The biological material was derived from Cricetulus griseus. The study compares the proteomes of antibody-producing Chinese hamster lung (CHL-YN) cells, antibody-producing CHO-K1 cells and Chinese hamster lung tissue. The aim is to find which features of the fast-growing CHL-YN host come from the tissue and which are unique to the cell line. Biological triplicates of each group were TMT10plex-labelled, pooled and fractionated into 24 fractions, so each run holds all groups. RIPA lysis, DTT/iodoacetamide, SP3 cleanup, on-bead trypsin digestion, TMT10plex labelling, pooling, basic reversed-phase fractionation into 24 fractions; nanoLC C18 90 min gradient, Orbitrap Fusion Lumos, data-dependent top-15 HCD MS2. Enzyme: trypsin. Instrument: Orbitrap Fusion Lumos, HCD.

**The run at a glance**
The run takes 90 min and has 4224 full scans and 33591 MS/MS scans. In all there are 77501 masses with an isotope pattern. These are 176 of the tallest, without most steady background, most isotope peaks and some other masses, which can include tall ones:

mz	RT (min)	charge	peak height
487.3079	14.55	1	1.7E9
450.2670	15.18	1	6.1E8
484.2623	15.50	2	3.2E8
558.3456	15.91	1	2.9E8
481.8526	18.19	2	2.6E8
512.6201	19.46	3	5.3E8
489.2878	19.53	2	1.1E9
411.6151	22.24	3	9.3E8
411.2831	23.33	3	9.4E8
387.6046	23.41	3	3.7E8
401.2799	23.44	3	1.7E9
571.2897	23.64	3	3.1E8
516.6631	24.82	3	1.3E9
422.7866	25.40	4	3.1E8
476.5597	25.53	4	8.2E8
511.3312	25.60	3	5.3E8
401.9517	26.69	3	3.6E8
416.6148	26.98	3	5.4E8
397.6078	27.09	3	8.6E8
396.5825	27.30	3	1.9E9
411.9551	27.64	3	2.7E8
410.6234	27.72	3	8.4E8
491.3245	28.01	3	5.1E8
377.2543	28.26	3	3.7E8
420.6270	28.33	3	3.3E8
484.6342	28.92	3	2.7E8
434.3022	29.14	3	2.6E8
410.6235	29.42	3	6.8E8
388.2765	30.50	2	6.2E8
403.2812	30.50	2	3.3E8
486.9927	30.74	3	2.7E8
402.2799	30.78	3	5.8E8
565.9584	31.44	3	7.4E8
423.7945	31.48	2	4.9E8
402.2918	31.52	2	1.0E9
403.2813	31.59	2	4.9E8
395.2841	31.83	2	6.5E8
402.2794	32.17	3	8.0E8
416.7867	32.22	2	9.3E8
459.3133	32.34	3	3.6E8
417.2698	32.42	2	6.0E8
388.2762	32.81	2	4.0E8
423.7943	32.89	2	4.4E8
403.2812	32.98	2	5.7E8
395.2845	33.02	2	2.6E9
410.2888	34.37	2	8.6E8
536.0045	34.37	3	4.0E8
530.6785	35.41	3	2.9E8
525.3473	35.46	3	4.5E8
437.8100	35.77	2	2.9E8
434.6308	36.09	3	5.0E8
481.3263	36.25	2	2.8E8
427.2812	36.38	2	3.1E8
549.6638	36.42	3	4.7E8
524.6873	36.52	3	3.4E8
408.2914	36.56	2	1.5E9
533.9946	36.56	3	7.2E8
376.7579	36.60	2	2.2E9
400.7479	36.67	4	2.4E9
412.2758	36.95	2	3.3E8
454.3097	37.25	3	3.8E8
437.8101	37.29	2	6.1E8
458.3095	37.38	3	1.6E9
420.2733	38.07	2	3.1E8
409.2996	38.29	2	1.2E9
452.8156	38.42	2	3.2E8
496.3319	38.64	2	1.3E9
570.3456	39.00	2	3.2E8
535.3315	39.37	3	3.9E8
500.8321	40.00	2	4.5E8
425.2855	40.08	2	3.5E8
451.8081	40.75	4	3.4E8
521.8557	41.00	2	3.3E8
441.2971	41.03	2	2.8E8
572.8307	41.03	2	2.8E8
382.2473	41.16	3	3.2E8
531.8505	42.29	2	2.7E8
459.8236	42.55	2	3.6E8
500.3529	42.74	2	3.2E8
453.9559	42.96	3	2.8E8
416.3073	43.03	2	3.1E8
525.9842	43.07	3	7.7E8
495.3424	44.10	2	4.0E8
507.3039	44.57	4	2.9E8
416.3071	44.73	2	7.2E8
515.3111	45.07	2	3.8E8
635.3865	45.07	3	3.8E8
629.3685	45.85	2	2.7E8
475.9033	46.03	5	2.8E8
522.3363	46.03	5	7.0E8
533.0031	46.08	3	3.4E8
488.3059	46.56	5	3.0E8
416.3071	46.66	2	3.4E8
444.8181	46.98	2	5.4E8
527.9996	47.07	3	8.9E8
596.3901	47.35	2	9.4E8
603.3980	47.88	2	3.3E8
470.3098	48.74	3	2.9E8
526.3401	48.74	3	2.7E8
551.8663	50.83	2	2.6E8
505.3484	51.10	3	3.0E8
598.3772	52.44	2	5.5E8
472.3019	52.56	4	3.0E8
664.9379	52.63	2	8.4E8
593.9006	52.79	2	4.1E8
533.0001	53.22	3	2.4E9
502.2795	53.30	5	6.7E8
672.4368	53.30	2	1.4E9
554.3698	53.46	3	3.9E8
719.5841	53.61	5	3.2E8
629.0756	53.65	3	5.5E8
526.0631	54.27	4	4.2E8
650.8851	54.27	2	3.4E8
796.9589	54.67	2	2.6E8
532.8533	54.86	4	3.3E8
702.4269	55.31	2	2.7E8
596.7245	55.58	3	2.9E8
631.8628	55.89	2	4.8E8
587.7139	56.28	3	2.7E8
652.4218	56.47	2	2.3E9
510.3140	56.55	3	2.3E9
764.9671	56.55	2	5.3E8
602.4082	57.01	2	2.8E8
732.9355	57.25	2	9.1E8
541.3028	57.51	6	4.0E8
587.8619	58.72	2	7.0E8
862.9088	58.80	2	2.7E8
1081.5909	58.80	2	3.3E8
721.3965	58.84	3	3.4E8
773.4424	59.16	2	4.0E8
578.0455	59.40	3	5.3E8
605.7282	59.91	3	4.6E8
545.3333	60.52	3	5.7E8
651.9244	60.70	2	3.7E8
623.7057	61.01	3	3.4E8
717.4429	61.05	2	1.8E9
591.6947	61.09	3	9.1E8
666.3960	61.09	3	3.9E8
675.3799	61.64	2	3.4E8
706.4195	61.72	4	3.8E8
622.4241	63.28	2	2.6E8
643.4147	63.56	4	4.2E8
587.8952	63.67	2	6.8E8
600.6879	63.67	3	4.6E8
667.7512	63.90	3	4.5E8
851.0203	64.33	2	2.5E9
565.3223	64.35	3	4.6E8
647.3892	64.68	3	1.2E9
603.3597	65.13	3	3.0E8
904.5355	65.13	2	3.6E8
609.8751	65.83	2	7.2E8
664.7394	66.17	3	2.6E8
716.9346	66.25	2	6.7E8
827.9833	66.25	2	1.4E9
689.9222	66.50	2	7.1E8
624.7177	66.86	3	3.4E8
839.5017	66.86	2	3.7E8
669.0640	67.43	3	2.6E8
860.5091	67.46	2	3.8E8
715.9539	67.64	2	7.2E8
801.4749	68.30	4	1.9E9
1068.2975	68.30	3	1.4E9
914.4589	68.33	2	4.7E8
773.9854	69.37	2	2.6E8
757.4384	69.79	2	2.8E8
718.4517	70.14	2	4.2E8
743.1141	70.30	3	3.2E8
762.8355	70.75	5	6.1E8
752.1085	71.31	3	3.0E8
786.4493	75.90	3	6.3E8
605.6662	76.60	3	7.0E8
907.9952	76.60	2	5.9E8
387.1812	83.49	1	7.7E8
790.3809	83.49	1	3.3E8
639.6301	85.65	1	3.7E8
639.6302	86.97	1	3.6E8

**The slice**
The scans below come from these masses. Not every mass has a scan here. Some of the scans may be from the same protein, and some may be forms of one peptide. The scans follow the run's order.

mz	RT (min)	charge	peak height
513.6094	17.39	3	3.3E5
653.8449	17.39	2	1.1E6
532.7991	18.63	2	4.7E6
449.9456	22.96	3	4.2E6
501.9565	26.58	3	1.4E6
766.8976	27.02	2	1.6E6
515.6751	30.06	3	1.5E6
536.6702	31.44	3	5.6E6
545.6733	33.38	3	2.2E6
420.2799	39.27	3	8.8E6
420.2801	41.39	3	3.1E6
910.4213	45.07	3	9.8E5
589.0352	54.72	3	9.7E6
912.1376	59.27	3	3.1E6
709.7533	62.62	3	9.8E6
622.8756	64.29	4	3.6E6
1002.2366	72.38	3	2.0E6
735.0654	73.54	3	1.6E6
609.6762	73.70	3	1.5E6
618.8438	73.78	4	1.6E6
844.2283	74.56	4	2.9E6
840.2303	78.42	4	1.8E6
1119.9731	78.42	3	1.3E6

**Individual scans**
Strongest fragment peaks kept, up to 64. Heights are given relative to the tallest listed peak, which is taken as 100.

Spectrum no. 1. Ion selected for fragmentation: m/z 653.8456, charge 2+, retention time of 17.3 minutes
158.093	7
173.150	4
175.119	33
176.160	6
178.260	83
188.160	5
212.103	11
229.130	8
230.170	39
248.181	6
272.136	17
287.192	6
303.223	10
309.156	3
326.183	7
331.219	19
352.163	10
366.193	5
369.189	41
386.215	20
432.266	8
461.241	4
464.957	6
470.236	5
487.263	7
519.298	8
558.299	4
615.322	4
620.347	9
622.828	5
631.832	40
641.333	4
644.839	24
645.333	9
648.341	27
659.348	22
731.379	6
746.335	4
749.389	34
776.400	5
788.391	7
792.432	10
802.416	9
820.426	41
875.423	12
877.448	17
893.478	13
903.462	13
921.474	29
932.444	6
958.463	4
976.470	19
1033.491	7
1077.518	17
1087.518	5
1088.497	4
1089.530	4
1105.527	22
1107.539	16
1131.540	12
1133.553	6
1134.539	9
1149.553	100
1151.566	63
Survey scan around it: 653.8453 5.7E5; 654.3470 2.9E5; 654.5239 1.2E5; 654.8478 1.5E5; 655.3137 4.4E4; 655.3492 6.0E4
Top candidate: (+229.16)-TTSETATPNR (confident)
Protein: Myomesin-2 (Myom2, A0A9J7EX03)
Ions assigned: y1-NH3 = 158.09 | y1 = 175.12 | int PN = 212.10 | whole tag = 230.17 | y2-NH3 = 272.14 | a1 = 303.22 | b1 = 331.22 | y3-NH3 = 369.19 | y3 = 386.22 | b2 = 432.27 | y4-NH3 = 470.24 | y4 = 487.26 | b3 = 519.30 | y5 = 558.30 | a4 = 620.35 | y6-H2O = 641.33 | p-H2O²⁺ = 644.84 | p-NH3²⁺ = 645.33 | b4 = 648.34 | y6 = 659.35 | b5-H2O = 731.38 | b5 = 749.39 | y7 = 788.39 | a6 = 792.43 | b6-H2O = 802.42 | b6 = 820.43 | y8 = 875.42 | a7 = 893.48 | b7-H2O = 903.46 | b7 = 921.47 | y9-H2O = 958.46 | y9 = 976.47

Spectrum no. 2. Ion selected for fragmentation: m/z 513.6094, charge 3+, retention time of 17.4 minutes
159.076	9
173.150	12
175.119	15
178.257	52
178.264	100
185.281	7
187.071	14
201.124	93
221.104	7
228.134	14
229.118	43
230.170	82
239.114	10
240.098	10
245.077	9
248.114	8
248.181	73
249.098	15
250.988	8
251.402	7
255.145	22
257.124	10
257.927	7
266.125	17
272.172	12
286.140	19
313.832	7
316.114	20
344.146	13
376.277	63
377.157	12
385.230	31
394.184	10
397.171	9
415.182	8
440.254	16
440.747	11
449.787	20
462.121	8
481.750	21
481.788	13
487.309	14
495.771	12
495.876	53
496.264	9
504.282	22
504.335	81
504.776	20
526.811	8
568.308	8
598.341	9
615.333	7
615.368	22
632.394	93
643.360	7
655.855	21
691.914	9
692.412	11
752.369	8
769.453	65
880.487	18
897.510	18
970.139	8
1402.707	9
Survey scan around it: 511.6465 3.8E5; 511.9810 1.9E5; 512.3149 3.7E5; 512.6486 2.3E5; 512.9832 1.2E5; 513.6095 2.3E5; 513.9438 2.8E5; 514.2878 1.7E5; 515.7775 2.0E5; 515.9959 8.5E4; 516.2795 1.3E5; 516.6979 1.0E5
Top candidate: VEDAVQQHQQK(+229.16) (confident)
Protein: ATPase family AAA domain-containing protein 3A (LOC100772005, G3I432)
Ions assigned: int DA-CO = 159.08 | int DA = 187.07 | a2 = 201.12 | int VQ = 228.13 | b2 = 229.12 | whole tag = 230.17 | int ED = 245.08 | int QQ = 257.12 | int QH = 266.13 | int DAV = 286.14 | int EDA = 316.11 | b3 = 344.15 | y1 = 376.28 | y4²⁺ = 385.23 | int QQH = 394.18 | b4-H2O = 397.17 | b4 = 415.18 | y5-NH3²⁺ = 440.75 | y2-NH3 = 487.31 | y2 = 504.34 | y6-NH3²⁺ = 504.78 | y8²⁺ = 598.34 | y3-NH3 = 615.37 | y3 = 632.39 | y9²⁺ = 655.86 | y4 = 769.45 | y5-NH3 = 880.49 | y5 = 897.51

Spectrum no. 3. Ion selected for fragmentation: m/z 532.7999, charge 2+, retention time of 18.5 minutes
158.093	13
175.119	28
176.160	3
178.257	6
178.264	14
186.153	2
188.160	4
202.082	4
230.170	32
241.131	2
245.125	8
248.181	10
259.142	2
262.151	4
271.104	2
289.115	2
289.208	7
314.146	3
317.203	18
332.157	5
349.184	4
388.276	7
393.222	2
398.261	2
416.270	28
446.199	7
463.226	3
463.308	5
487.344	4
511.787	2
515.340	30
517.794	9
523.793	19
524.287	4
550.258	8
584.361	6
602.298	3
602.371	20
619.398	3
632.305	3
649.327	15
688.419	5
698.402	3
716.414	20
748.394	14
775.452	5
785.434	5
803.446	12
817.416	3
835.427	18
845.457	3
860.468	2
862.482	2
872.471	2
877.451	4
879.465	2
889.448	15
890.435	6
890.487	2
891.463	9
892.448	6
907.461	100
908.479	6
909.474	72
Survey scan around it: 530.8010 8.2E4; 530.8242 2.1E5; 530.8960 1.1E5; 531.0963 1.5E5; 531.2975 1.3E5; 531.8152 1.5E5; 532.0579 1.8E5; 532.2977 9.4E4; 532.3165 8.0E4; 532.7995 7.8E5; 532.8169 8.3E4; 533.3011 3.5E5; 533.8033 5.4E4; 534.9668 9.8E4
Top candidate: (+229.16)-SVVSNSSR (confident)
Protein: Dimethylaniline monooxygenase [N-oxide-forming] (Fmo1, A0A8C2MA37)
Ions assigned: y1-NH3 = 158.09 | y1 = 175.12 | int SN = 202.08 | whole tag = 230.17 | y2-NH3 = 245.13 | y2 = 262.15 | int SNS-H2O = 271.10 | int SNS = 289.12 | a1 = 289.21 | b1 = 317.20 | y3-NH3 = 332.16 | y3 = 349.18 | a2 = 388.28 | b2-H2O = 398.26 | b2 = 416.27 | y4-NH3 = 446.20 | y4 = 463.23 | a3 = 487.34 | b3 = 515.34 | p-H2O²⁺ = 523.79 | p-NH3²⁺ = 524.29 | y5 = 550.26 | b4-H2O = 584.36 | b4 = 602.37 | y6-NH3 = 632.31 | y6 = 649.33 | a5 = 688.42 | b5-H2O = 698.40 | b5 = 716.41 | y7 = 748.39 | a6 = 775.45 | b6-H2O = 785.43 | b6 = 803.45 | a7 = 862.48 | b7-H2O = 872.47 | b7 = 890.49

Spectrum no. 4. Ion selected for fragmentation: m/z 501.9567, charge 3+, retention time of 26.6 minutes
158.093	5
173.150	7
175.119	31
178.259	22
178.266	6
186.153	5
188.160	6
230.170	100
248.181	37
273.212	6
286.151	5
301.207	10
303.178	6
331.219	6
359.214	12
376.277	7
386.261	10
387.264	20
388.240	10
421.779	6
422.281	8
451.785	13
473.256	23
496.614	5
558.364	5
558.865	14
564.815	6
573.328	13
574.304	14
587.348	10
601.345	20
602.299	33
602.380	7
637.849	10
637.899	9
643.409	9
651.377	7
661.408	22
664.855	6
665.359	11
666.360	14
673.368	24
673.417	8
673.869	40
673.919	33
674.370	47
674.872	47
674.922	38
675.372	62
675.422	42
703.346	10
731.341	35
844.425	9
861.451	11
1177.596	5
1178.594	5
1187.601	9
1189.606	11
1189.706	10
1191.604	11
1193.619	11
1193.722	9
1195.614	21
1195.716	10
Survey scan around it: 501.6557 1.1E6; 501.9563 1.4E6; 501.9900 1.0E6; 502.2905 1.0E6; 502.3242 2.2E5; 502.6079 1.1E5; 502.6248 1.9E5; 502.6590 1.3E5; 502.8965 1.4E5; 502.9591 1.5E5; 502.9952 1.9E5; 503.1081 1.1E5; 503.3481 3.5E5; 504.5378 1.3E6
Top candidate: (+229.16)-ENEELK(+229.16)QR (confident)
Protein: Nucleoprotein TPR (Tpr, A0A8C2MUJ2)
Ions assigned: y1-NH3 = 158.09 | y1 = 175.12 | whole tag = 230.17 | y2-NH3 = 286.15 | y2 = 303.18 | a1 = 331.22 | b1 = 359.21 | y4²⁺ = 387.26 | y5²⁺ = 451.79 | b2 = 473.26 | y7-NH3²⁺ = 564.82 | y7²⁺ = 573.33 | a3 = 574.30 | b6²⁺ = 601.35 | b3 = 602.30 | y3-NH3 = 643.41 | a4 = 703.35 | b4 = 731.34 | b5 = 844.43

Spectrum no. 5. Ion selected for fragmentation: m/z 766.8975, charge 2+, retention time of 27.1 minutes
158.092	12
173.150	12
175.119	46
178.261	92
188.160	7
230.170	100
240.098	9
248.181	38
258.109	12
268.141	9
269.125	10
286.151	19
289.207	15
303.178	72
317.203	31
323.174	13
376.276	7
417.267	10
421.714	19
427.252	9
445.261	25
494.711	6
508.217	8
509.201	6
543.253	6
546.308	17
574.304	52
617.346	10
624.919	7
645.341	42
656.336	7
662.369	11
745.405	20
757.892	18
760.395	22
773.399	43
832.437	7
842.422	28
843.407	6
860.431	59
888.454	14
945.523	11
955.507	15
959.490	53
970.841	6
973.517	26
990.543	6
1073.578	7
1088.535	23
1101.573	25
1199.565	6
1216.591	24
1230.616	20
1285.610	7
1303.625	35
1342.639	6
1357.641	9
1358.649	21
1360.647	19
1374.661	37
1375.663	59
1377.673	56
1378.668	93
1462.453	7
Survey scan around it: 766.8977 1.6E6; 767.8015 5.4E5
Top candidate: (+229.16)-SQEAQSLQEQR (confident)
Protein: Golgin subfamily A member 2 isoform X2 (Golga2, A0A9J7G9E8)
Ions assigned: y1-NH3 = 158.09 | y1 = 175.12 | whole tag = 230.17 | int QE-H2O = 240.10 | int QE = 258.11 | y2-NH3 = 286.15 | a1 = 289.21 | y2 = 303.18 | b1 = 317.20 | a2 = 417.27 | b2-H2O = 427.25 | b2 = 445.26 | y4-NH3 = 543.25 | a3 = 546.31 | b3 = 574.30 | a4 = 617.35 | b4 = 645.34 | y5-NH3 = 656.34 | a5 = 745.41 | p-H2O²⁺ = 757.89 | y6 = 760.40 | b5 = 773.40 | a6 = 832.44 | b6-H2O = 842.42 | b6-NH3 = 843.41 | b6 = 860.43 | y7 = 888.45 | a7 = 945.52 | b7-H2O = 955.51 | y8 = 959.49 | b7 = 973.52 | a8 = 1073.58 | y9 = 1088.54 | b8 = 1101.57 | y10-NH3 = 1199.57 | y10 = 1216.59 | b9 = 1230.62

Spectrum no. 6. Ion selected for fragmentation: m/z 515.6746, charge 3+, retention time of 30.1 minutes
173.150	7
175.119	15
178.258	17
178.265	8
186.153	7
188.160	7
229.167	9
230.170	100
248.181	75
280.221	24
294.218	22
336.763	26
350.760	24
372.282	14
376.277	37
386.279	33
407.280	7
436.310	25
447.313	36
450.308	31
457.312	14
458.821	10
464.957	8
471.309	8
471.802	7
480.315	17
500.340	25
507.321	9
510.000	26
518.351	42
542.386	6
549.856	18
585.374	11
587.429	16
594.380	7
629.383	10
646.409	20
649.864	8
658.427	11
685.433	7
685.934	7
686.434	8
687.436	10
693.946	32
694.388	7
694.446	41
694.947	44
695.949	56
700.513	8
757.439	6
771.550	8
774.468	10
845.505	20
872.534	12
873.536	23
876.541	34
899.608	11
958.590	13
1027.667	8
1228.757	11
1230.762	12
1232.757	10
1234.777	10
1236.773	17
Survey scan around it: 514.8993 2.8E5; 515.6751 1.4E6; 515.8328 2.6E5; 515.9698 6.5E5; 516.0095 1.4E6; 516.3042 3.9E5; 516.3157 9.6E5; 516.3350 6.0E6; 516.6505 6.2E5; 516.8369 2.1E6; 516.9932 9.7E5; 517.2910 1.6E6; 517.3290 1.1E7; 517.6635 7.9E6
Top candidate: (+229.16)-K(+229.16)IAQQAAK(+229.16) (confident)
Protein: DNA repair protein RAD50 (Rad50, A0A9J7GEE0)
Ions assigned: whole tag = 230.17 | b1²⁺ = 294.22 | b2²⁺ = 350.76 | y1 = 376.28 | b3²⁺ = 386.28 | y2 = 447.31 | b4²⁺ = 450.31 | y3-H2O = 500.34 | p-NH3³⁺ = 510.00 | y3 = 518.35 | b6²⁺ = 549.86 | b7²⁺ = 585.37 | b1 = 587.43 | y4-NH3 = 629.38 | y4 = 646.41 | b2 = 700.51 | y5-NH3 = 757.44 | b3 = 771.55 | y5 = 774.47 | y6 = 845.51 | b4 = 899.61 | y7 = 958.59 | b5 = 1027.67

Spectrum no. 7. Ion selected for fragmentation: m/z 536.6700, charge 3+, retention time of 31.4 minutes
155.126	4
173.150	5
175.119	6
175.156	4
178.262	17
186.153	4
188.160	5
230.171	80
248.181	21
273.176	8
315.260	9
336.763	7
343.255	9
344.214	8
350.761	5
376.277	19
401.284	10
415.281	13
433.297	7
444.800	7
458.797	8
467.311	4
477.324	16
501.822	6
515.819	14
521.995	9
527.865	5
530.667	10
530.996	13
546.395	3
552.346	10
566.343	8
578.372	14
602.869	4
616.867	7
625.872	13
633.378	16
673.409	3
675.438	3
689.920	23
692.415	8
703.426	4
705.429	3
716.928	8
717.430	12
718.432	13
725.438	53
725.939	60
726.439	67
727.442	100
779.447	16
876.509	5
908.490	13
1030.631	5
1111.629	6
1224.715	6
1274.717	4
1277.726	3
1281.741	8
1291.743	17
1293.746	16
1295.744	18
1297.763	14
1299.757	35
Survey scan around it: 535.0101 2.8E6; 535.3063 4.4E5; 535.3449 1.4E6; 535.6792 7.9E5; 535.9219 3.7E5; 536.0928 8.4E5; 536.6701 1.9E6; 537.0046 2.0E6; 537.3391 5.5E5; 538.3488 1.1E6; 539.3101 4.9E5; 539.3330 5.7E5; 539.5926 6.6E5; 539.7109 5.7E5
Top candidate: (+229.16)-LK(+229.16)ESNTTK(+229.16) (confident)
Protein: Nucleoprotein TPR (Tpr, A0A8C2MUJ2)
Ions assigned: whole tag = 230.17 | a1 = 315.26 | b1 = 343.26 | b2²⁺ = 350.76 | y1 = 376.28 | b3²⁺ = 415.28 | b4²⁺ = 458.80 | y2 = 477.32 | b5²⁺ = 515.82 | p-H2O³⁺ = 530.67 | p-NH3³⁺ = 531.00 | b6²⁺ = 566.34 | y3 = 578.37 | b7²⁺ = 616.87 | y7²⁺ = 633.38 | y4 = 692.42 | y5 = 779.45 | y6 = 908.49 | b5 = 1030.63

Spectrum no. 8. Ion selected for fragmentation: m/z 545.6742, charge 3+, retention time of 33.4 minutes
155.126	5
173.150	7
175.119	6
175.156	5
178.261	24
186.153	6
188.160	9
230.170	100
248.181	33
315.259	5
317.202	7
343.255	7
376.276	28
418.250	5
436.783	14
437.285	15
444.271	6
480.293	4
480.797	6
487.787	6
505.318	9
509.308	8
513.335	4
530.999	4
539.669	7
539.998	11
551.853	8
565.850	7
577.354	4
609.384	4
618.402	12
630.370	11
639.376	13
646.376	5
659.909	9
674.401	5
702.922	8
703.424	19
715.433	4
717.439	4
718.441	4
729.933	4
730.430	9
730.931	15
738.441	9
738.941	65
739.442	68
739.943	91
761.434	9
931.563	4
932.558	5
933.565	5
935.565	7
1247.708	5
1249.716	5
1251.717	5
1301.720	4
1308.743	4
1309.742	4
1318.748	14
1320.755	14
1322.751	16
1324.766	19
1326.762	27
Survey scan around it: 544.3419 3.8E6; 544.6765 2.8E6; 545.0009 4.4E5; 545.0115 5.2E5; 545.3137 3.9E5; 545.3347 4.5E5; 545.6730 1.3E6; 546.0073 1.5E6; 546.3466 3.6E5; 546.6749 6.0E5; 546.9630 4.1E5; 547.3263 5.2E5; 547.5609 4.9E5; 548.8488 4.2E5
Top candidate: (+229.16)-STQNK(+229.16)LEK(+229.16) (probable)
Protein: Nucleoprotein TPR (Tpr, A0A8C2MUJ2)
Ions assigned: whole tag = 230.17 | b1 = 317.20 | y1 = 376.28 | b2 = 418.25 | y2 = 505.32 | b5²⁺ = 509.31 | p-H2O³⁺ = 539.67 | p-NH3³⁺ = 540.00 | b6²⁺ = 565.85 | y6²⁺ = 609.38 | y3 = 618.40 | b7²⁺ = 630.37 | y7²⁺ = 659.91

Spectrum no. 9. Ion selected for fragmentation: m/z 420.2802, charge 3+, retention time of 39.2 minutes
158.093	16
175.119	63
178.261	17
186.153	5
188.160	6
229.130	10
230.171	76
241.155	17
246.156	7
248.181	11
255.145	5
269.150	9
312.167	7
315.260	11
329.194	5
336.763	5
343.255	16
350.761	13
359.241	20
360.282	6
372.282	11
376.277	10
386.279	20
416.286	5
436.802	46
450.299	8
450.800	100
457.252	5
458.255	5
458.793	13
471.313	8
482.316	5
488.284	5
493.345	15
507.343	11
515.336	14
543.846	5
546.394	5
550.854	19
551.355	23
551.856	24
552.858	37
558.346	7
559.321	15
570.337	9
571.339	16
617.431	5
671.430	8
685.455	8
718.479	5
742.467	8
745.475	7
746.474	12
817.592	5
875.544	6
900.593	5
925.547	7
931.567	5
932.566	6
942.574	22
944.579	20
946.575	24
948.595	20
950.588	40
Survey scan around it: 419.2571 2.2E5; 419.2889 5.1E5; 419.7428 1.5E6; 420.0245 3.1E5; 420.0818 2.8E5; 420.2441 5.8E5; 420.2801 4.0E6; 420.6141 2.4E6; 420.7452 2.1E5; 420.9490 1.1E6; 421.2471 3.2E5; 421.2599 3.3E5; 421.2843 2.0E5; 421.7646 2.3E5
Top candidate: (+229.16)-LK(+229.16)AEIAR (likely); (+229.16)-LK(+229.16)AELAR (unlikely)
Mass alone cannot separate the I and L versions.
Protein: Nucleoprotein TPR (Tpr, A0A8C2MUJ2)
Ions assigned for the first candidate: y1-NH3 = 158.09 | y1 = 175.12 | y2-NH3 = 229.13 | whole tag = 230.17 | y2 = 246.16 | a1 = 315.26 | b1 = 343.26 | b2²⁺ = 350.76 | y3 = 359.24 | b3²⁺ = 386.28 | b4²⁺ = 450.80 | y6²⁺ = 458.79 | y4 = 488.28 | b5²⁺ = 507.34 | int K(+229.16)AE = 558.35 | y5 = 559.32 | int K(+229.16)AEI = 671.43 | b4 = 900.59

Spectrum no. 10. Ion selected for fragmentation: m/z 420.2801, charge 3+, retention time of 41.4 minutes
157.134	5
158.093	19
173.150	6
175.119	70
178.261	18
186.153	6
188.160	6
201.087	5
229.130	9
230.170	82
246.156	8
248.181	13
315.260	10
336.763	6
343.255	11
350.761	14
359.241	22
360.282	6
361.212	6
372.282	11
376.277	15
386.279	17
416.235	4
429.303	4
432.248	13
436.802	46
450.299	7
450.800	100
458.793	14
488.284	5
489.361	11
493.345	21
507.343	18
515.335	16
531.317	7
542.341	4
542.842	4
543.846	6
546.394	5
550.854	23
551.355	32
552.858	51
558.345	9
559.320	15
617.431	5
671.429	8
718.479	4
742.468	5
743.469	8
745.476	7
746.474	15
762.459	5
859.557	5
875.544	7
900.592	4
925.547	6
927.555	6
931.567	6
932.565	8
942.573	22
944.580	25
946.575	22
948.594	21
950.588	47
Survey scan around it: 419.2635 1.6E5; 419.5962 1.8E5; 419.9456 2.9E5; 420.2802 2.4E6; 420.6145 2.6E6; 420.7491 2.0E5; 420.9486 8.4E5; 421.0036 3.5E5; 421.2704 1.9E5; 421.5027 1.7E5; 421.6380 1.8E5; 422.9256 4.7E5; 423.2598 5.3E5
Top candidate: (+229.16)-LK(+229.16)AEIAR (likely); (+229.16)-LK(+229.16)AELAR (unlikely)
Mass alone cannot separate the I and L versions.
Protein: Nucleoprotein TPR (Tpr, A0A8C2MUJ2)
Ions assigned for the first candidate: y1-NH3 = 158.09 | y1 = 175.12 | y2-NH3 = 229.13 | whole tag = 230.17 | y2 = 246.16 | a1 = 315.26 | b1 = 343.26 | b2²⁺ = 350.76 | y3 = 359.24 | b3²⁺ = 386.28 | b4²⁺ = 450.80 | y6²⁺ = 458.79 | y4 = 488.28 | b5²⁺ = 507.34 | int K(+229.16)AE = 558.35 | y5 = 559.32 | int K(+229.16)AEI = 671.43 | b4 = 900.59

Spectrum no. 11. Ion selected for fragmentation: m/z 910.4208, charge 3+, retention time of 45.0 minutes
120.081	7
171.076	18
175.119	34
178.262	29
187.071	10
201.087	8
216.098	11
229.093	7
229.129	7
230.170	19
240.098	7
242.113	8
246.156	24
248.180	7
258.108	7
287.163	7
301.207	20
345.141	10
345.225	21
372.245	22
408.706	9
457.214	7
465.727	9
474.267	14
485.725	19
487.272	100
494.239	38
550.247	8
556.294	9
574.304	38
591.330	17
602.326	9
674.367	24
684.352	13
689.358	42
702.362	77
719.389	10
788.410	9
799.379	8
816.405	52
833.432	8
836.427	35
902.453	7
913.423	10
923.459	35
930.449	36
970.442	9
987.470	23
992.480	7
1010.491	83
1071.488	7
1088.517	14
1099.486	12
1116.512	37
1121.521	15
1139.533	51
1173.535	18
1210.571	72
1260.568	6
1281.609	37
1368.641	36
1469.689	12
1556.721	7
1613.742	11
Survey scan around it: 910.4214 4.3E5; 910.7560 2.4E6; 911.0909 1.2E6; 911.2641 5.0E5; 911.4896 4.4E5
Top candidate: (+229.16)-AADSQNNGEGSTSAAESSFSQEVAR (confident)
Protein: Nucleoprotein TPR (Tpr, A0A8C2MUJ2)
Ions assigned: immonium F = 120.08 | y1 = 175.12 | int AD = 187.07 | int AE = 201.09 | int SQ = 216.10 | int NN = 229.09 | y2-NH3 = 229.13 | whole tag = 230.17 | int QE-H2O = 240.10 | y2 = 246.16 | int QE = 258.11 | b1 = 301.21 | int SQE = 345.14 | y3 = 345.23 | b2 = 372.25 | y4 = 474.27 | b3 = 487.27 | b4-H2O = 556.29 | b4 = 574.30 | y5 = 602.33 | a5 = 674.37 | b5-H2O = 684.35 | y6 = 689.36 | b5 = 702.36 | a6 = 788.41 | b6-NH3 = 799.38 | b6 = 816.41 | y7 = 836.43 | a7 = 902.45 | b7-NH3 = 913.42 | y8 = 923.46 | b7 = 930.45 | b8-NH3 = 970.44 | b8 = 987.47 | y9-H2O = 992.48 | y9 = 1010.49 | a9 = 1088.52 | b9-NH3 = 1099.49 | b9 = 1116.51 | y10-H2O = 1121.52 | y10 = 1139.53 | b10 = 1173.54 | y11 = 1210.57 | b11 = 1260.57 | y12 = 1281.61 | y13 = 1368.64 | y14 = 1469.69 | y15 = 1556.72 | y16 = 1613.74

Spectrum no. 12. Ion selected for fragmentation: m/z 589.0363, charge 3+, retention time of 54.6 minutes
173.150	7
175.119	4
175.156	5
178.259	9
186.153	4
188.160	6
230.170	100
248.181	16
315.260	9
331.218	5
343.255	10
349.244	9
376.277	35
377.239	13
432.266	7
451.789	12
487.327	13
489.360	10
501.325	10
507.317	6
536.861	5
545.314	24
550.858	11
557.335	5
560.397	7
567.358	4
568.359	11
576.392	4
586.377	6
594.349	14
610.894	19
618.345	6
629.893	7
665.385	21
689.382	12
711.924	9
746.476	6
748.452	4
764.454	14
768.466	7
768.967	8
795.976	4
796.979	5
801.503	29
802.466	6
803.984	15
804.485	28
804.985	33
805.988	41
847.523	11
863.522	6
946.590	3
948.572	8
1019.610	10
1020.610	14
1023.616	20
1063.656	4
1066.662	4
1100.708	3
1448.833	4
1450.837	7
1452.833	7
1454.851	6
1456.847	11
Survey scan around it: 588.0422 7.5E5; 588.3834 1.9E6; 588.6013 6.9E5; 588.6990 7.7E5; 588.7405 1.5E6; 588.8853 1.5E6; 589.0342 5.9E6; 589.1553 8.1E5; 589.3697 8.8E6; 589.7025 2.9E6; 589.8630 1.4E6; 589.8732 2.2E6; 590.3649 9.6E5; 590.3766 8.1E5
Top candidate: (+229.16)-LSDK(+229.16)VVASMK(+229.16) (confident)
Protein: Nucleoprotein TPR (Tpr, A0A8C2MUJ2)
Ions assigned: whole tag = 230.17 | a1 = 315.26 | b1 = 343.26 | y1 = 376.28 | y6²⁺ = 432.27 | b4²⁺ = 451.79 | b5²⁺ = 501.33 | y2 = 507.32 | b3 = 545.31 | b6²⁺ = 550.86 | b7²⁺ = 586.38 | y3 = 594.35 | y7²⁺ = 610.89 | b8²⁺ = 629.89 | y4 = 665.39 | y9²⁺ = 711.92 | y5 = 764.45 | y6 = 863.52 | b6 = 1100.71

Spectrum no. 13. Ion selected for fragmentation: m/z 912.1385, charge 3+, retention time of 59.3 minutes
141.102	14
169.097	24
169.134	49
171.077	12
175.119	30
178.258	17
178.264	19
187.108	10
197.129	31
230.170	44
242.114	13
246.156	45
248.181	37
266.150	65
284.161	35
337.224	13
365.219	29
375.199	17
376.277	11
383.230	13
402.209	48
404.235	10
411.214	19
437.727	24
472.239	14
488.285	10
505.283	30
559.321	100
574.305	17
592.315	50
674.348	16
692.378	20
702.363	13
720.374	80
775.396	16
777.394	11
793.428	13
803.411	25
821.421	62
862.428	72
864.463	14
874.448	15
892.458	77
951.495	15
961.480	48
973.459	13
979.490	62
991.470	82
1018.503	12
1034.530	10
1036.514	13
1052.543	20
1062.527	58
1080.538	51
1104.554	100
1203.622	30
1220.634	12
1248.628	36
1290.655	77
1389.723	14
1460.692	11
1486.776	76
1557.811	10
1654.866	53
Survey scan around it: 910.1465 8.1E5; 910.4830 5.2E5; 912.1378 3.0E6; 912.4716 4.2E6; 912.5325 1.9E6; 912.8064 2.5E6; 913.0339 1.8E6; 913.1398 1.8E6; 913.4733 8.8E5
Top candidate: (+229.16)-SSTSQTASTPAPVSVIESTDAIEAR (confident)
Protein: Nucleoprotein TPR (Tpr, A0A8C2MUJ2)
Ions assigned: int PA-CO = 141.10 | int PA = 169.10 | int PV-CO = 169.13 | y1 = 175.12 | int VS = 187.11 | int PV = 197.13 | whole tag = 230.17 | y2 = 246.16 | int PAP = 266.15 | int PVS = 284.16 | int PAPV = 365.22 | y3 = 375.20 | int PVSV = 383.23 | b2 = 404.24 | y4 = 488.29 | b3 = 505.28 | y5 = 559.32 | b4-H2O = 574.31 | b4 = 592.32 | y6 = 674.35 | a5 = 692.38 | b5-H2O = 702.36 | b5 = 720.37 | y7 = 775.40 | a6 = 793.43 | b6-H2O = 803.41 | b6 = 821.42 | y8 = 862.43 | a7 = 864.46 | b7-H2O = 874.45 | b7 = 892.46 | a8 = 951.50 | b8-H2O = 961.48 | y9-H2O = 973.46 | b8 = 979.49 | y9 = 991.47 | a9 = 1052.54 | b9-H2O = 1062.53 | b9 = 1080.54 | y10 = 1104.55 | y11 = 1203.62 | a11 = 1220.63 | b11 = 1248.63 | y12 = 1290.66 | y13 = 1389.72 | y14 = 1486.78 | y15 = 1557.81 | y16 = 1654.87

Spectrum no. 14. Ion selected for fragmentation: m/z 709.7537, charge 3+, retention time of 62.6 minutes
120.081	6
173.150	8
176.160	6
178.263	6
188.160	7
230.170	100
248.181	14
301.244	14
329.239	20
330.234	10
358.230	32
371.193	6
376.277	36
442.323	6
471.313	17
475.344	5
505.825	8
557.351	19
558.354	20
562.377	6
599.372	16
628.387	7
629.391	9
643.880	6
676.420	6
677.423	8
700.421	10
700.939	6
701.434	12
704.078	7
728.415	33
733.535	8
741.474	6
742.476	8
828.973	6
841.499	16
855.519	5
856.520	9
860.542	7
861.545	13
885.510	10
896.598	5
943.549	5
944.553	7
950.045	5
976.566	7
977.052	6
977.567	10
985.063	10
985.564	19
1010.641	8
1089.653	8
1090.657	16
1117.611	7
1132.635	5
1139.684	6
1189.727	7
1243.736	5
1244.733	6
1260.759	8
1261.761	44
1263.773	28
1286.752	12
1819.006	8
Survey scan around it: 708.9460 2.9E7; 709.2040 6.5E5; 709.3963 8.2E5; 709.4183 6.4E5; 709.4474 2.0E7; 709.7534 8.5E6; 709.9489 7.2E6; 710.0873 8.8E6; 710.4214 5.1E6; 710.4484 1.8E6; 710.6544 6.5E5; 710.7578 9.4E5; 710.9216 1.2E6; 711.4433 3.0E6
Top candidate: (+229.16)-QLQEIFENYK(+229.16)K(+229.16) (confident)
Protein: Nucleoprotein TPR (Tpr, A0A8C2MUJ2)
Ions assigned: immonium F = 120.08 | whole tag = 230.17 | a1 = 330.23 | b1 = 358.23 | int LQE = 371.19 | y1 = 376.28 | b2 = 471.31 | y4²⁺ = 505.83 | b3 = 599.37 | y6²⁺ = 643.88 | y7²⁺ = 700.42 | p-NH3³⁺ = 704.08 | b4 = 728.42 | y2 = 733.54 | y9²⁺ = 828.97 | b5 = 841.50 | y10²⁺ = 885.51 | y3 = 896.60 | y4 = 1010.64 | b7 = 1117.61 | y5 = 1139.68 | y6 = 1286.75
Probably co-isolated: (+229.16)-VLDALNSVK(+229.16) [z=2] - b2 = 442.32 | y2 = 475.34 | b3 = 557.35 | y3 = 562.38 | b4 = 628.39 | y4 = 676.42 | b5 = 741.47 | b6 = 855.52 | y6 = 860.54

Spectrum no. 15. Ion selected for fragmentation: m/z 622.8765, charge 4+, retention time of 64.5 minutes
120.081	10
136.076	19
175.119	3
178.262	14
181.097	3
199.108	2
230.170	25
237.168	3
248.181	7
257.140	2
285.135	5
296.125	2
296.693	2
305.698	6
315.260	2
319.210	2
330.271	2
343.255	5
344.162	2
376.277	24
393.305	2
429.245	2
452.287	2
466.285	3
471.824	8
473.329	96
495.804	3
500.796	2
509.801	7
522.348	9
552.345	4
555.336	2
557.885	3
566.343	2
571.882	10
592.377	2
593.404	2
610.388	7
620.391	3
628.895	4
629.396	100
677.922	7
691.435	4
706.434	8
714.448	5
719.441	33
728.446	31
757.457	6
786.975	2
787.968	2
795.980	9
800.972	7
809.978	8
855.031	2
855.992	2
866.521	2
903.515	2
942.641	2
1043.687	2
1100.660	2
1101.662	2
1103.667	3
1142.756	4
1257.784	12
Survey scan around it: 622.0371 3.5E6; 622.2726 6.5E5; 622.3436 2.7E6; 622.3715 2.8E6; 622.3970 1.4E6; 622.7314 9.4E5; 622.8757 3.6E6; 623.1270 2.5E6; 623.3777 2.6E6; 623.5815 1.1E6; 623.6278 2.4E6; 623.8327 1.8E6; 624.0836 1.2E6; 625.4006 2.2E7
Top candidate: (+229.16)-IK(+229.16)LETVDPTYIFHPK(+229.16) (confident)
Protein: Ubiquitin conjugation factor E4 (Ube4b, A0A9J7GMX7)
Ions assigned: immonium F = 120.08 | immonium Y = 136.08 | int PT-H2O = 181.10 | int PT = 199.11 | whole tag = 230.17 | y2²⁺ = 237.17 | int FH-CO = 257.14 | int FH = 285.14 | y3²⁺ = 305.70 | a1 = 315.26 | b1 = 343.26 | y1 = 376.28 | b4²⁺ = 471.82 | y2 = 473.33 | b5²⁺ = 522.35 | b6²⁺ = 571.88 | y3-H2O = 592.38 | y3 = 610.39 | b7-H2O²⁺ = 620.39 | b7²⁺ = 629.40 | b8²⁺ = 677.92 | b9-H2O²⁺ = 719.44 | b9²⁺ = 728.45 | y4 = 757.46 | b10-H2O²⁺ = 800.97 | b10²⁺ = 809.98 | b11²⁺ = 866.52 | b4 = 942.64 | b5 = 1043.69 | b6 = 1142.76 | b7 = 1257.78

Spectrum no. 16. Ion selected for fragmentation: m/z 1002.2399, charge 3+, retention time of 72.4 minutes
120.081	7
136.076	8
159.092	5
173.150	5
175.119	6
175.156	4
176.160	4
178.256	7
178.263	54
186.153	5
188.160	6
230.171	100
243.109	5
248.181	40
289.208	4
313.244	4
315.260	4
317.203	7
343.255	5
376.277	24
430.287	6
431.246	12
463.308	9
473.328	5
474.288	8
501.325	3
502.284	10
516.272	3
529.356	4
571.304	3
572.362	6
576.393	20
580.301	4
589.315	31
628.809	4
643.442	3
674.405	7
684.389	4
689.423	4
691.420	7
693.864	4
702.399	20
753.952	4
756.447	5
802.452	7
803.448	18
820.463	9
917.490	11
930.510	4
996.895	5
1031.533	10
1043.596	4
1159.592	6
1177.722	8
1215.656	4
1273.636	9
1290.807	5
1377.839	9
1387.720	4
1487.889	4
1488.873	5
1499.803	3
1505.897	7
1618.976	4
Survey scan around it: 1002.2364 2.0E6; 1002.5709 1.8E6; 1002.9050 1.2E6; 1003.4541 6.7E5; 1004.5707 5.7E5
Top candidate: (+229.16)-SNASLTNNQNLIQSLK(+229.16)EDLSK(+229.16) (confident)
Protein: Nucleoprotein TPR (Tpr, A0A8C2MUJ2)
Ions assigned: whole tag = 230.17 | int NQ = 243.11 | a1 = 289.21 | b1 = 317.20 | y1 = 376.28 | b2 = 431.25 | y2 = 463.31 | a3 = 474.29 | b3 = 502.28 | b4-H2O = 571.30 | y3 = 576.39 | b4 = 589.32 | a5 = 674.41 | b5-H2O = 684.39 | y8²⁺ = 689.42 | y4 = 691.42 | b5 = 702.40 | y5-H2O = 802.45 | b6 = 803.45 | y5 = 820.46 | b7 = 917.49 | b8 = 1031.53 | b9 = 1159.59 | y6 = 1177.72 | b10 = 1273.64 | y7 = 1290.81 | y8 = 1377.84 | y9-H2O = 1487.89 | y9-NH3 = 1488.87 | b12 = 1499.80 | y9 = 1505.90 | y10 = 1618.98

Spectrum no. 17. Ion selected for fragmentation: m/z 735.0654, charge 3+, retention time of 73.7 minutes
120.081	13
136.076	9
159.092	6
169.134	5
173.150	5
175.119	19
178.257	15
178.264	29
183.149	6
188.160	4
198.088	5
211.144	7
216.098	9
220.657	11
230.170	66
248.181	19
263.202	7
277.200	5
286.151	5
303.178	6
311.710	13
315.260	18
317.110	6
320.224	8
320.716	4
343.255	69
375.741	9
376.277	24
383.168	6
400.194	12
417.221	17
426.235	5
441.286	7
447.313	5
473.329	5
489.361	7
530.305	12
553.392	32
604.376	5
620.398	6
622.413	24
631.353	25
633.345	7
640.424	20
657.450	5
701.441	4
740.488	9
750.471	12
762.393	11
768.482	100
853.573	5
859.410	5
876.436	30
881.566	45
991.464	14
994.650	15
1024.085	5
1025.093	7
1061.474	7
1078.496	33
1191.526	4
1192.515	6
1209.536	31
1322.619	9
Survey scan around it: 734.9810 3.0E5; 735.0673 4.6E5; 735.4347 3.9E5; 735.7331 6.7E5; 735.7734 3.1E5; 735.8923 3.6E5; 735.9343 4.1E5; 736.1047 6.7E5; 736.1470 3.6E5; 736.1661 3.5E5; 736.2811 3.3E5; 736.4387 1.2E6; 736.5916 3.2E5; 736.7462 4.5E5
Top candidate: (+229.16)-IPLSQLLMSDNMTINQR (confident)
Protein: Extended synaptotagmin-2 (Esyt2, A0A9J7G002)
Ions assigned: y1 = 175.12 | int PL-CO = 183.15 | int SQ-H2O = 198.09 | int PL = 211.14 | int SQ = 216.10 | whole tag = 230.17 | y2-NH3 = 286.15 | y2 = 303.18 | a1 = 315.26 | int SDN = 317.11 | b1 = 343.26 | y3-NH3 = 400.19 | y3 = 417.22 | int PLSQ = 426.24 | y4 = 530.31 | b3 = 553.39 | b4-H2O = 622.41 | y5 = 631.35 | b4 = 640.42 | a5 = 740.49 | b5-H2O = 750.47 | y6 = 762.39 | b5 = 768.48 | a6 = 853.57 | y7-NH3 = 859.41 | y7 = 876.44 | b6 = 881.57 | y8 = 991.46 | b7 = 994.65 | y9-NH3 = 1061.47 | y9 = 1078.50 | y10-H2O = 1191.53 | y10-NH3 = 1192.52 | y10 = 1209.54 | y11 = 1322.62

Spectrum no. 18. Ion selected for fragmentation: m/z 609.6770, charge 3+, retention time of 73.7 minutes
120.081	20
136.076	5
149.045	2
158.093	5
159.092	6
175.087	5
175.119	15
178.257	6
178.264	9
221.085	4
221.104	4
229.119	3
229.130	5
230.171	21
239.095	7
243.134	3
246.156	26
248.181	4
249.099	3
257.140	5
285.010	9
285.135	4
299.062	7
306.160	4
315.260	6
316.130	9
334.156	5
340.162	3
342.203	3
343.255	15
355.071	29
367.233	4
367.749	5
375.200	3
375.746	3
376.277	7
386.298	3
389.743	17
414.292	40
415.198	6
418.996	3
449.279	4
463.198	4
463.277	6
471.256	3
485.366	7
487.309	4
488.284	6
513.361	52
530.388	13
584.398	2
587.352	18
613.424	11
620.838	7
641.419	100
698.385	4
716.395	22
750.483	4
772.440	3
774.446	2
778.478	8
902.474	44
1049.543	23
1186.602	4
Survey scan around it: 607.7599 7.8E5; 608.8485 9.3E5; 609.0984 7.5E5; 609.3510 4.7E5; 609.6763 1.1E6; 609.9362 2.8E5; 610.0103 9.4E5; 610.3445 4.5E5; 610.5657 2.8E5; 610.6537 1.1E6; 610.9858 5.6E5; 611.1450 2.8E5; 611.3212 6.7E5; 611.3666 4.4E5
Top candidate: (+229.16)-LAVQHFWEVLEAR (confident)
Protein: Methionine--tRNA ligase, mitochondrial (Mars2, G3HL10)
Ions assigned: immonium F = 120.08 | y1-NH3 = 158.09 | immonium W = 159.09 | y1 = 175.12 | int EV = 229.12 | y2-NH3 = 229.13 | whole tag = 230.17 | int LE = 243.13 | y2 = 246.16 | int HF-CO = 257.14 | int HF = 285.14 | int FW-CO = 306.16 | a1 = 315.26 | int WE = 316.13 | int FW = 334.16 | int EVL = 342.20 | b1 = 343.26 | y3 = 375.20 | a2 = 386.30 | b5²⁺ = 389.74 | b2 = 414.29 | int WEV = 415.20 | int FWE = 463.20 | b6²⁺ = 463.28 | y4-NH3 = 471.26 | a3 = 485.37 | y4 = 488.28 | b3 = 513.36 | y5 = 587.35 | a4 = 613.42 | b8²⁺ = 620.84 | b4 = 641.42 | y6-H2O = 698.39 | y6 = 716.40 | a5 = 750.48 | b5 = 778.48 | y7 = 902.47 | y8 = 1049.54 | y9 = 1186.60

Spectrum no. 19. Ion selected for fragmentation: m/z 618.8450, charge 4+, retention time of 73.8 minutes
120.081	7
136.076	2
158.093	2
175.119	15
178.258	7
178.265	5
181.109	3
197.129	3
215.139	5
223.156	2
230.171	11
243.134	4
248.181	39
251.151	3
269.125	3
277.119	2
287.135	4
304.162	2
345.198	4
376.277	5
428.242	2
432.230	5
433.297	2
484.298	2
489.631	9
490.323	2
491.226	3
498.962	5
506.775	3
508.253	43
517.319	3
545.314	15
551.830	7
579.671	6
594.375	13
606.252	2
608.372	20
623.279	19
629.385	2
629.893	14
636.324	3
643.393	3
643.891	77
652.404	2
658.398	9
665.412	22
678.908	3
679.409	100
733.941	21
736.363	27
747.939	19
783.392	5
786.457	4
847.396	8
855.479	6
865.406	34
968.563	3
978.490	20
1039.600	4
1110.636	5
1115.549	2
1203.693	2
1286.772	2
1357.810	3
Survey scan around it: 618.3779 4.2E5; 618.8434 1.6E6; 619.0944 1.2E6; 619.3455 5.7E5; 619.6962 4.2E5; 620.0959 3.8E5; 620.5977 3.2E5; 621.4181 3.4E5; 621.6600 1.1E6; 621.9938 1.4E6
Top candidate: (+229.16)-ARDSLIQSLAAHLELDGFER with an M+2 precursor (probable)
Protein: DNA repair protein RAD50 (Rad50, A0A9J7GEE0)
Ions assigned: immonium F = 120.08 | y1-NH3 = 158.09 | y1 = 175.12 | whole tag = 230.17 | y2-NH3 = 287.14 | y2 = 304.16 | y4-NH3 = 491.23 | y4 = 508.25 | y5-NH3 = 606.25 | y5 = 623.28 | y6 = 736.36 | y7-H2O = 847.40 | y7 = 865.41 | y8 = 978.49 | y9 = 1115.55

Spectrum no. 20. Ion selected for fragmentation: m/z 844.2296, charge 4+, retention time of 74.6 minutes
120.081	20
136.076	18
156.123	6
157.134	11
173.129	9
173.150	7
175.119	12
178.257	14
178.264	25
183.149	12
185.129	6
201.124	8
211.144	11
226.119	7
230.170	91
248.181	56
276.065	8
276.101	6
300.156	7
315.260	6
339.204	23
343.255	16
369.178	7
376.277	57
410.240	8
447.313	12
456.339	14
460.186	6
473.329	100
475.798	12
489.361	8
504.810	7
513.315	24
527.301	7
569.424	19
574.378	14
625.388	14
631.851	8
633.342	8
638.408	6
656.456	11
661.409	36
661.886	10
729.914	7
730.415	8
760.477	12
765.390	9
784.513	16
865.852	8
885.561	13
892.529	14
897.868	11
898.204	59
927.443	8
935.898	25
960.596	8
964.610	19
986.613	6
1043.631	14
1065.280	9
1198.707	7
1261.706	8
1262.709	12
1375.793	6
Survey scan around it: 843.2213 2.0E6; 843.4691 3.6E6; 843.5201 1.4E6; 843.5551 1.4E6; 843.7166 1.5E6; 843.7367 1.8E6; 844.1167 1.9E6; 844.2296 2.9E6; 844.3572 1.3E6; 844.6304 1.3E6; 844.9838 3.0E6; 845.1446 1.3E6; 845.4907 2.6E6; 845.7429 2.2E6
Top candidate: (+229.16)-ILLSQTTGM(+15.99)AIPLQASSLDDISLVSTPK(+229.16) (confident)
Protein: Nucleoprotein TPR (Tpr, A0A8C2MUJ2)
Ions assigned: whole tag = 230.17 | int GM(+15.99)A = 276.10 | a1 = 315.26 | int PLQ = 339.20 | b1 = 343.26 | y1 = 376.28 | int PLQA = 410.24 | b2 = 456.34 | y2 = 473.33 | b3 = 569.42 | y3 = 574.38 | b4 = 656.46 | y4 = 661.41 | y5 = 760.48 | b5 = 784.51 | b6 = 885.56 | y7 = 960.60 | b7 = 986.61 | b8 = 1043.63 | b10 = 1261.71 | b10 iso1 = 1262.71

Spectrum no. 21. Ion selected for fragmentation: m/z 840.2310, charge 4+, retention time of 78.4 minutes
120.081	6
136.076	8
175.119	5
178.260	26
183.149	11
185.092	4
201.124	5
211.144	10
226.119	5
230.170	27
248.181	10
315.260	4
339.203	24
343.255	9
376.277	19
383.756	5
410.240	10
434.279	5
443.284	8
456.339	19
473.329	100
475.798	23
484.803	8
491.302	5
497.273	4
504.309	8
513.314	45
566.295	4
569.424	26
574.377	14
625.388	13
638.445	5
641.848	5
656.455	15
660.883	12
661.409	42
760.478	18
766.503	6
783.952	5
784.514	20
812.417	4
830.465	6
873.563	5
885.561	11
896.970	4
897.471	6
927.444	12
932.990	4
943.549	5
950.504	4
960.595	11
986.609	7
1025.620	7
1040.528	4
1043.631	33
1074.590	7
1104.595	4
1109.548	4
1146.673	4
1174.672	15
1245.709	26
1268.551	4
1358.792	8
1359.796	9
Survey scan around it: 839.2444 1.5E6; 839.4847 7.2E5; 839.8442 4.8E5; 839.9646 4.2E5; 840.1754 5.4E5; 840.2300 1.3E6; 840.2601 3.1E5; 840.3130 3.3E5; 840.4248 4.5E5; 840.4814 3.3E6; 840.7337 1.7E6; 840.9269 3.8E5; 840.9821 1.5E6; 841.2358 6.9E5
Relative to scan 20, this peptide measures about 15.99 Da lighter. The peaks in common include that scan's b7, b8, y1, y2, y3, y4, y5 and y7. Shifted by that mass: scan 20's b10 to 1245.71.
Top candidate: (+229.16)-ILLSQTTGMAIPLQASSLDDISLVSTPK(+229.16) (confident)
Protein: Nucleoprotein TPR (Tpr, A0A8C2MUJ2)
Ions assigned: int IP-CO = 183.15 | int LS = 201.12 | int IP = 211.14 | whole tag = 230.17 | a1 = 315.26 | int PLQ = 339.20 | b1 = 343.26 | y1 = 376.28 | int PLQA = 410.24 | b2 = 456.34 | y2 = 473.33 | int PLQAS = 497.27 | b3 = 569.42 | y3 = 574.38 | b4-H2O = 638.45 | b4 = 656.46 | y4 = 661.41 | y5 = 760.48 | b5-H2O = 766.50 | b5 = 784.51 | y6 = 873.56 | b6 = 885.56 | y7 = 960.60 | b7 = 986.61 | b8-H2O = 1025.62 | b8 = 1043.63 | a9 = 1146.67 | b9 = 1174.67 | b10 = 1245.71 | b11 = 1358.79 | b11 iso1 = 1359.80
Probably co-isolated: (+229.16)-LLEMNLMHAPQVADAILGNQMFTHYDR [z=4] - y1 = 175.12 | b5 = 830.47 | b6 = 943.55 | b7 = 1074.59 | y10 = 1268.55

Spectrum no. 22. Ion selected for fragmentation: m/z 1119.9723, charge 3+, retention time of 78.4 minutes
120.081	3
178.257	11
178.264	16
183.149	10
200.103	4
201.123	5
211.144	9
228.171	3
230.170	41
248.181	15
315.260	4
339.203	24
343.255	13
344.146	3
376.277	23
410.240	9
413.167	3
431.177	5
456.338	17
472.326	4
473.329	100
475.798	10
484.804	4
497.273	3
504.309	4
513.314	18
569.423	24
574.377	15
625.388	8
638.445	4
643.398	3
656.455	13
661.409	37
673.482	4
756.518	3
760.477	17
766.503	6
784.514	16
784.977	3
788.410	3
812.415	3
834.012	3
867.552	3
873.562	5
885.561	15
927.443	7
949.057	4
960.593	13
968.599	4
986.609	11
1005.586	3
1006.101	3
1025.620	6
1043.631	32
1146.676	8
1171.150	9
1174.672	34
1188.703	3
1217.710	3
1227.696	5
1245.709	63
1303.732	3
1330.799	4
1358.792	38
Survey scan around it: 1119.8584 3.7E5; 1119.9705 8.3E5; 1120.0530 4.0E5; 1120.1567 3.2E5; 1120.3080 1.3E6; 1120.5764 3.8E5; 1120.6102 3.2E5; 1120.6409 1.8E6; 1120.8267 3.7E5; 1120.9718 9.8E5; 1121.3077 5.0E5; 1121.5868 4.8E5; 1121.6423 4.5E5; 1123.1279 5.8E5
Same neutral mass as scan 21, in a different charge state and at about the same time. The peaks in common include that scan's b11, y1, y2, y3, y4, y5, y6 and y7.
Top candidate: (+229.16)-ILLSQTTGMAIPLQASSLDDISLVSTPK(+229.16) (confident)
Protein: Nucleoprotein TPR (Tpr, A0A8C2MUJ2)
Ions assigned: int IP-CO = 183.15 | int QA = 200.10 | int LS = 201.12 | int IP = 211.14 | whole tag = 230.17 | a1 = 315.26 | int PLQ = 339.20 | b1 = 343.26 | int LDD = 344.15 | y1 = 376.28 | int PLQA = 410.24 | int SLDD = 431.18 | b2 = 456.34 | y2 = 473.33 | int PLQAS = 497.27 | b3 = 569.42 | y3 = 574.38 | b4-H2O = 638.45 | y4-H2O = 643.40 | b4 = 656.46 | y4 = 661.41 | a5 = 756.52 | y5 = 760.48 | b5-H2O = 766.50 | b5 = 784.51 | b6-H2O = 867.55 | y6 = 873.56 | b6 = 885.56 | y7 = 960.59 | b7-H2O = 968.60 | b7 = 986.61 | b8-H2O = 1025.62 | b8 = 1043.63 | a9 = 1146.68 | b9 = 1174.67 | y9 = 1188.70 | a10 = 1217.71 | b10-H2O = 1227.70 | b10 = 1245.71 | y10 = 1303.73 | a11 = 1330.80 | b11 = 1358.79

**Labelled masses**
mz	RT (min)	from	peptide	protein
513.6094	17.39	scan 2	VEDAVQQHQQK(+229.16)	ATPase family AAA domain-containing protein 3A (G3I432)
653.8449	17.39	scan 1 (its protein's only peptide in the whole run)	(+229.16)-TTSETATPNR	Myom2 (rests on one peptide)
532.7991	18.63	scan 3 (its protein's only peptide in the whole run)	(+229.16)-SVVSNSSR	Fmo1 (rests on one peptide)
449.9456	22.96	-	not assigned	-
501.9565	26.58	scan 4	(+229.16)-ENEELK(+229.16)QR	Tpr
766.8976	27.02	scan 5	(+229.16)-SQEAQSLQEQR	Golga2
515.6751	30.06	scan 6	(+229.16)-K(+229.16)IAQQAAK(+229.16)	Rad50
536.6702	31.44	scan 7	(+229.16)-LK(+229.16)ESNTTK(+229.16)	Tpr
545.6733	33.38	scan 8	(+229.16)-STQNK(+229.16)LEK(+229.16)	Tpr
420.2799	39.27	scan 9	(+229.16)-LK(+229.16)AEIAR (I or L uncertain)	Tpr
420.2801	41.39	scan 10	(+229.16)-LK(+229.16)AEIAR (I or L uncertain)	Tpr
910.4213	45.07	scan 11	(+229.16)-AADSQNNGEGSTSAAESSFSQEVAR	Tpr
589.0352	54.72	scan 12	(+229.16)-LSDK(+229.16)VVASMK(+229.16)	Tpr
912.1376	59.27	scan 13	(+229.16)-SSTSQTASTPAPVSVIESTDAIEAR	Tpr
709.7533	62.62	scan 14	(+229.16)-QLQEIFENYK(+229.16)K(+229.16)	Tpr
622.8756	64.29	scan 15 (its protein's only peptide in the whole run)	(+229.16)-IK(+229.16)LETVDPTYIFHPK(+229.16)	Ube4b (rests on one peptide)
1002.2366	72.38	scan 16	(+229.16)-SNASLTNNQNLIQSLK(+229.16)EDLSK(+229.16)	Tpr
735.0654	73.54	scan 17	(+229.16)-IPLSQLLMSDNMTINQR	Esyt2
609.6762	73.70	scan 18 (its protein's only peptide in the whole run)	(+229.16)-LAVQHFWEVLEAR	Mars2 (rests on one peptide)
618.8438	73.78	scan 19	(+229.16)-ARDSLIQSLAAHLELDGFER with an M+2 precursor	Rad50
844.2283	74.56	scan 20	(+229.16)-ILLSQTTGM(+15.99)AIPLQASSLDDISLVSTPK(+229.16)	Tpr
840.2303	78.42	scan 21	(+229.16)-ILLSQTTGMAIPLQASSLDDISLVSTPK(+229.16)	Tpr
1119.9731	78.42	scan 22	(+229.16)-ILLSQTTGMAIPLQASSLDDISLVSTPK(+229.16)	Tpr

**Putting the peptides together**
- Scans 4, 7, 8, 9, 10, 11, 12, 13, 14, 16, 20, 21 and 22: 10 peptides of Nucleoprotein TPR (Tpr, A0A8C2MUJ2). These scans cover residues 90-97, 222-229, 686-713, 715-739, 744-754, 1236-1245, 1448-1475, 1647-1654 and 2099-2123 of its 2431 residues.
- Scans 6 and 19: 2 peptides of DNA repair protein RAD50 (Rad50, A0A9J7GEE0). These scans cover residues 366-385 and 808-815 of its 1312 residues.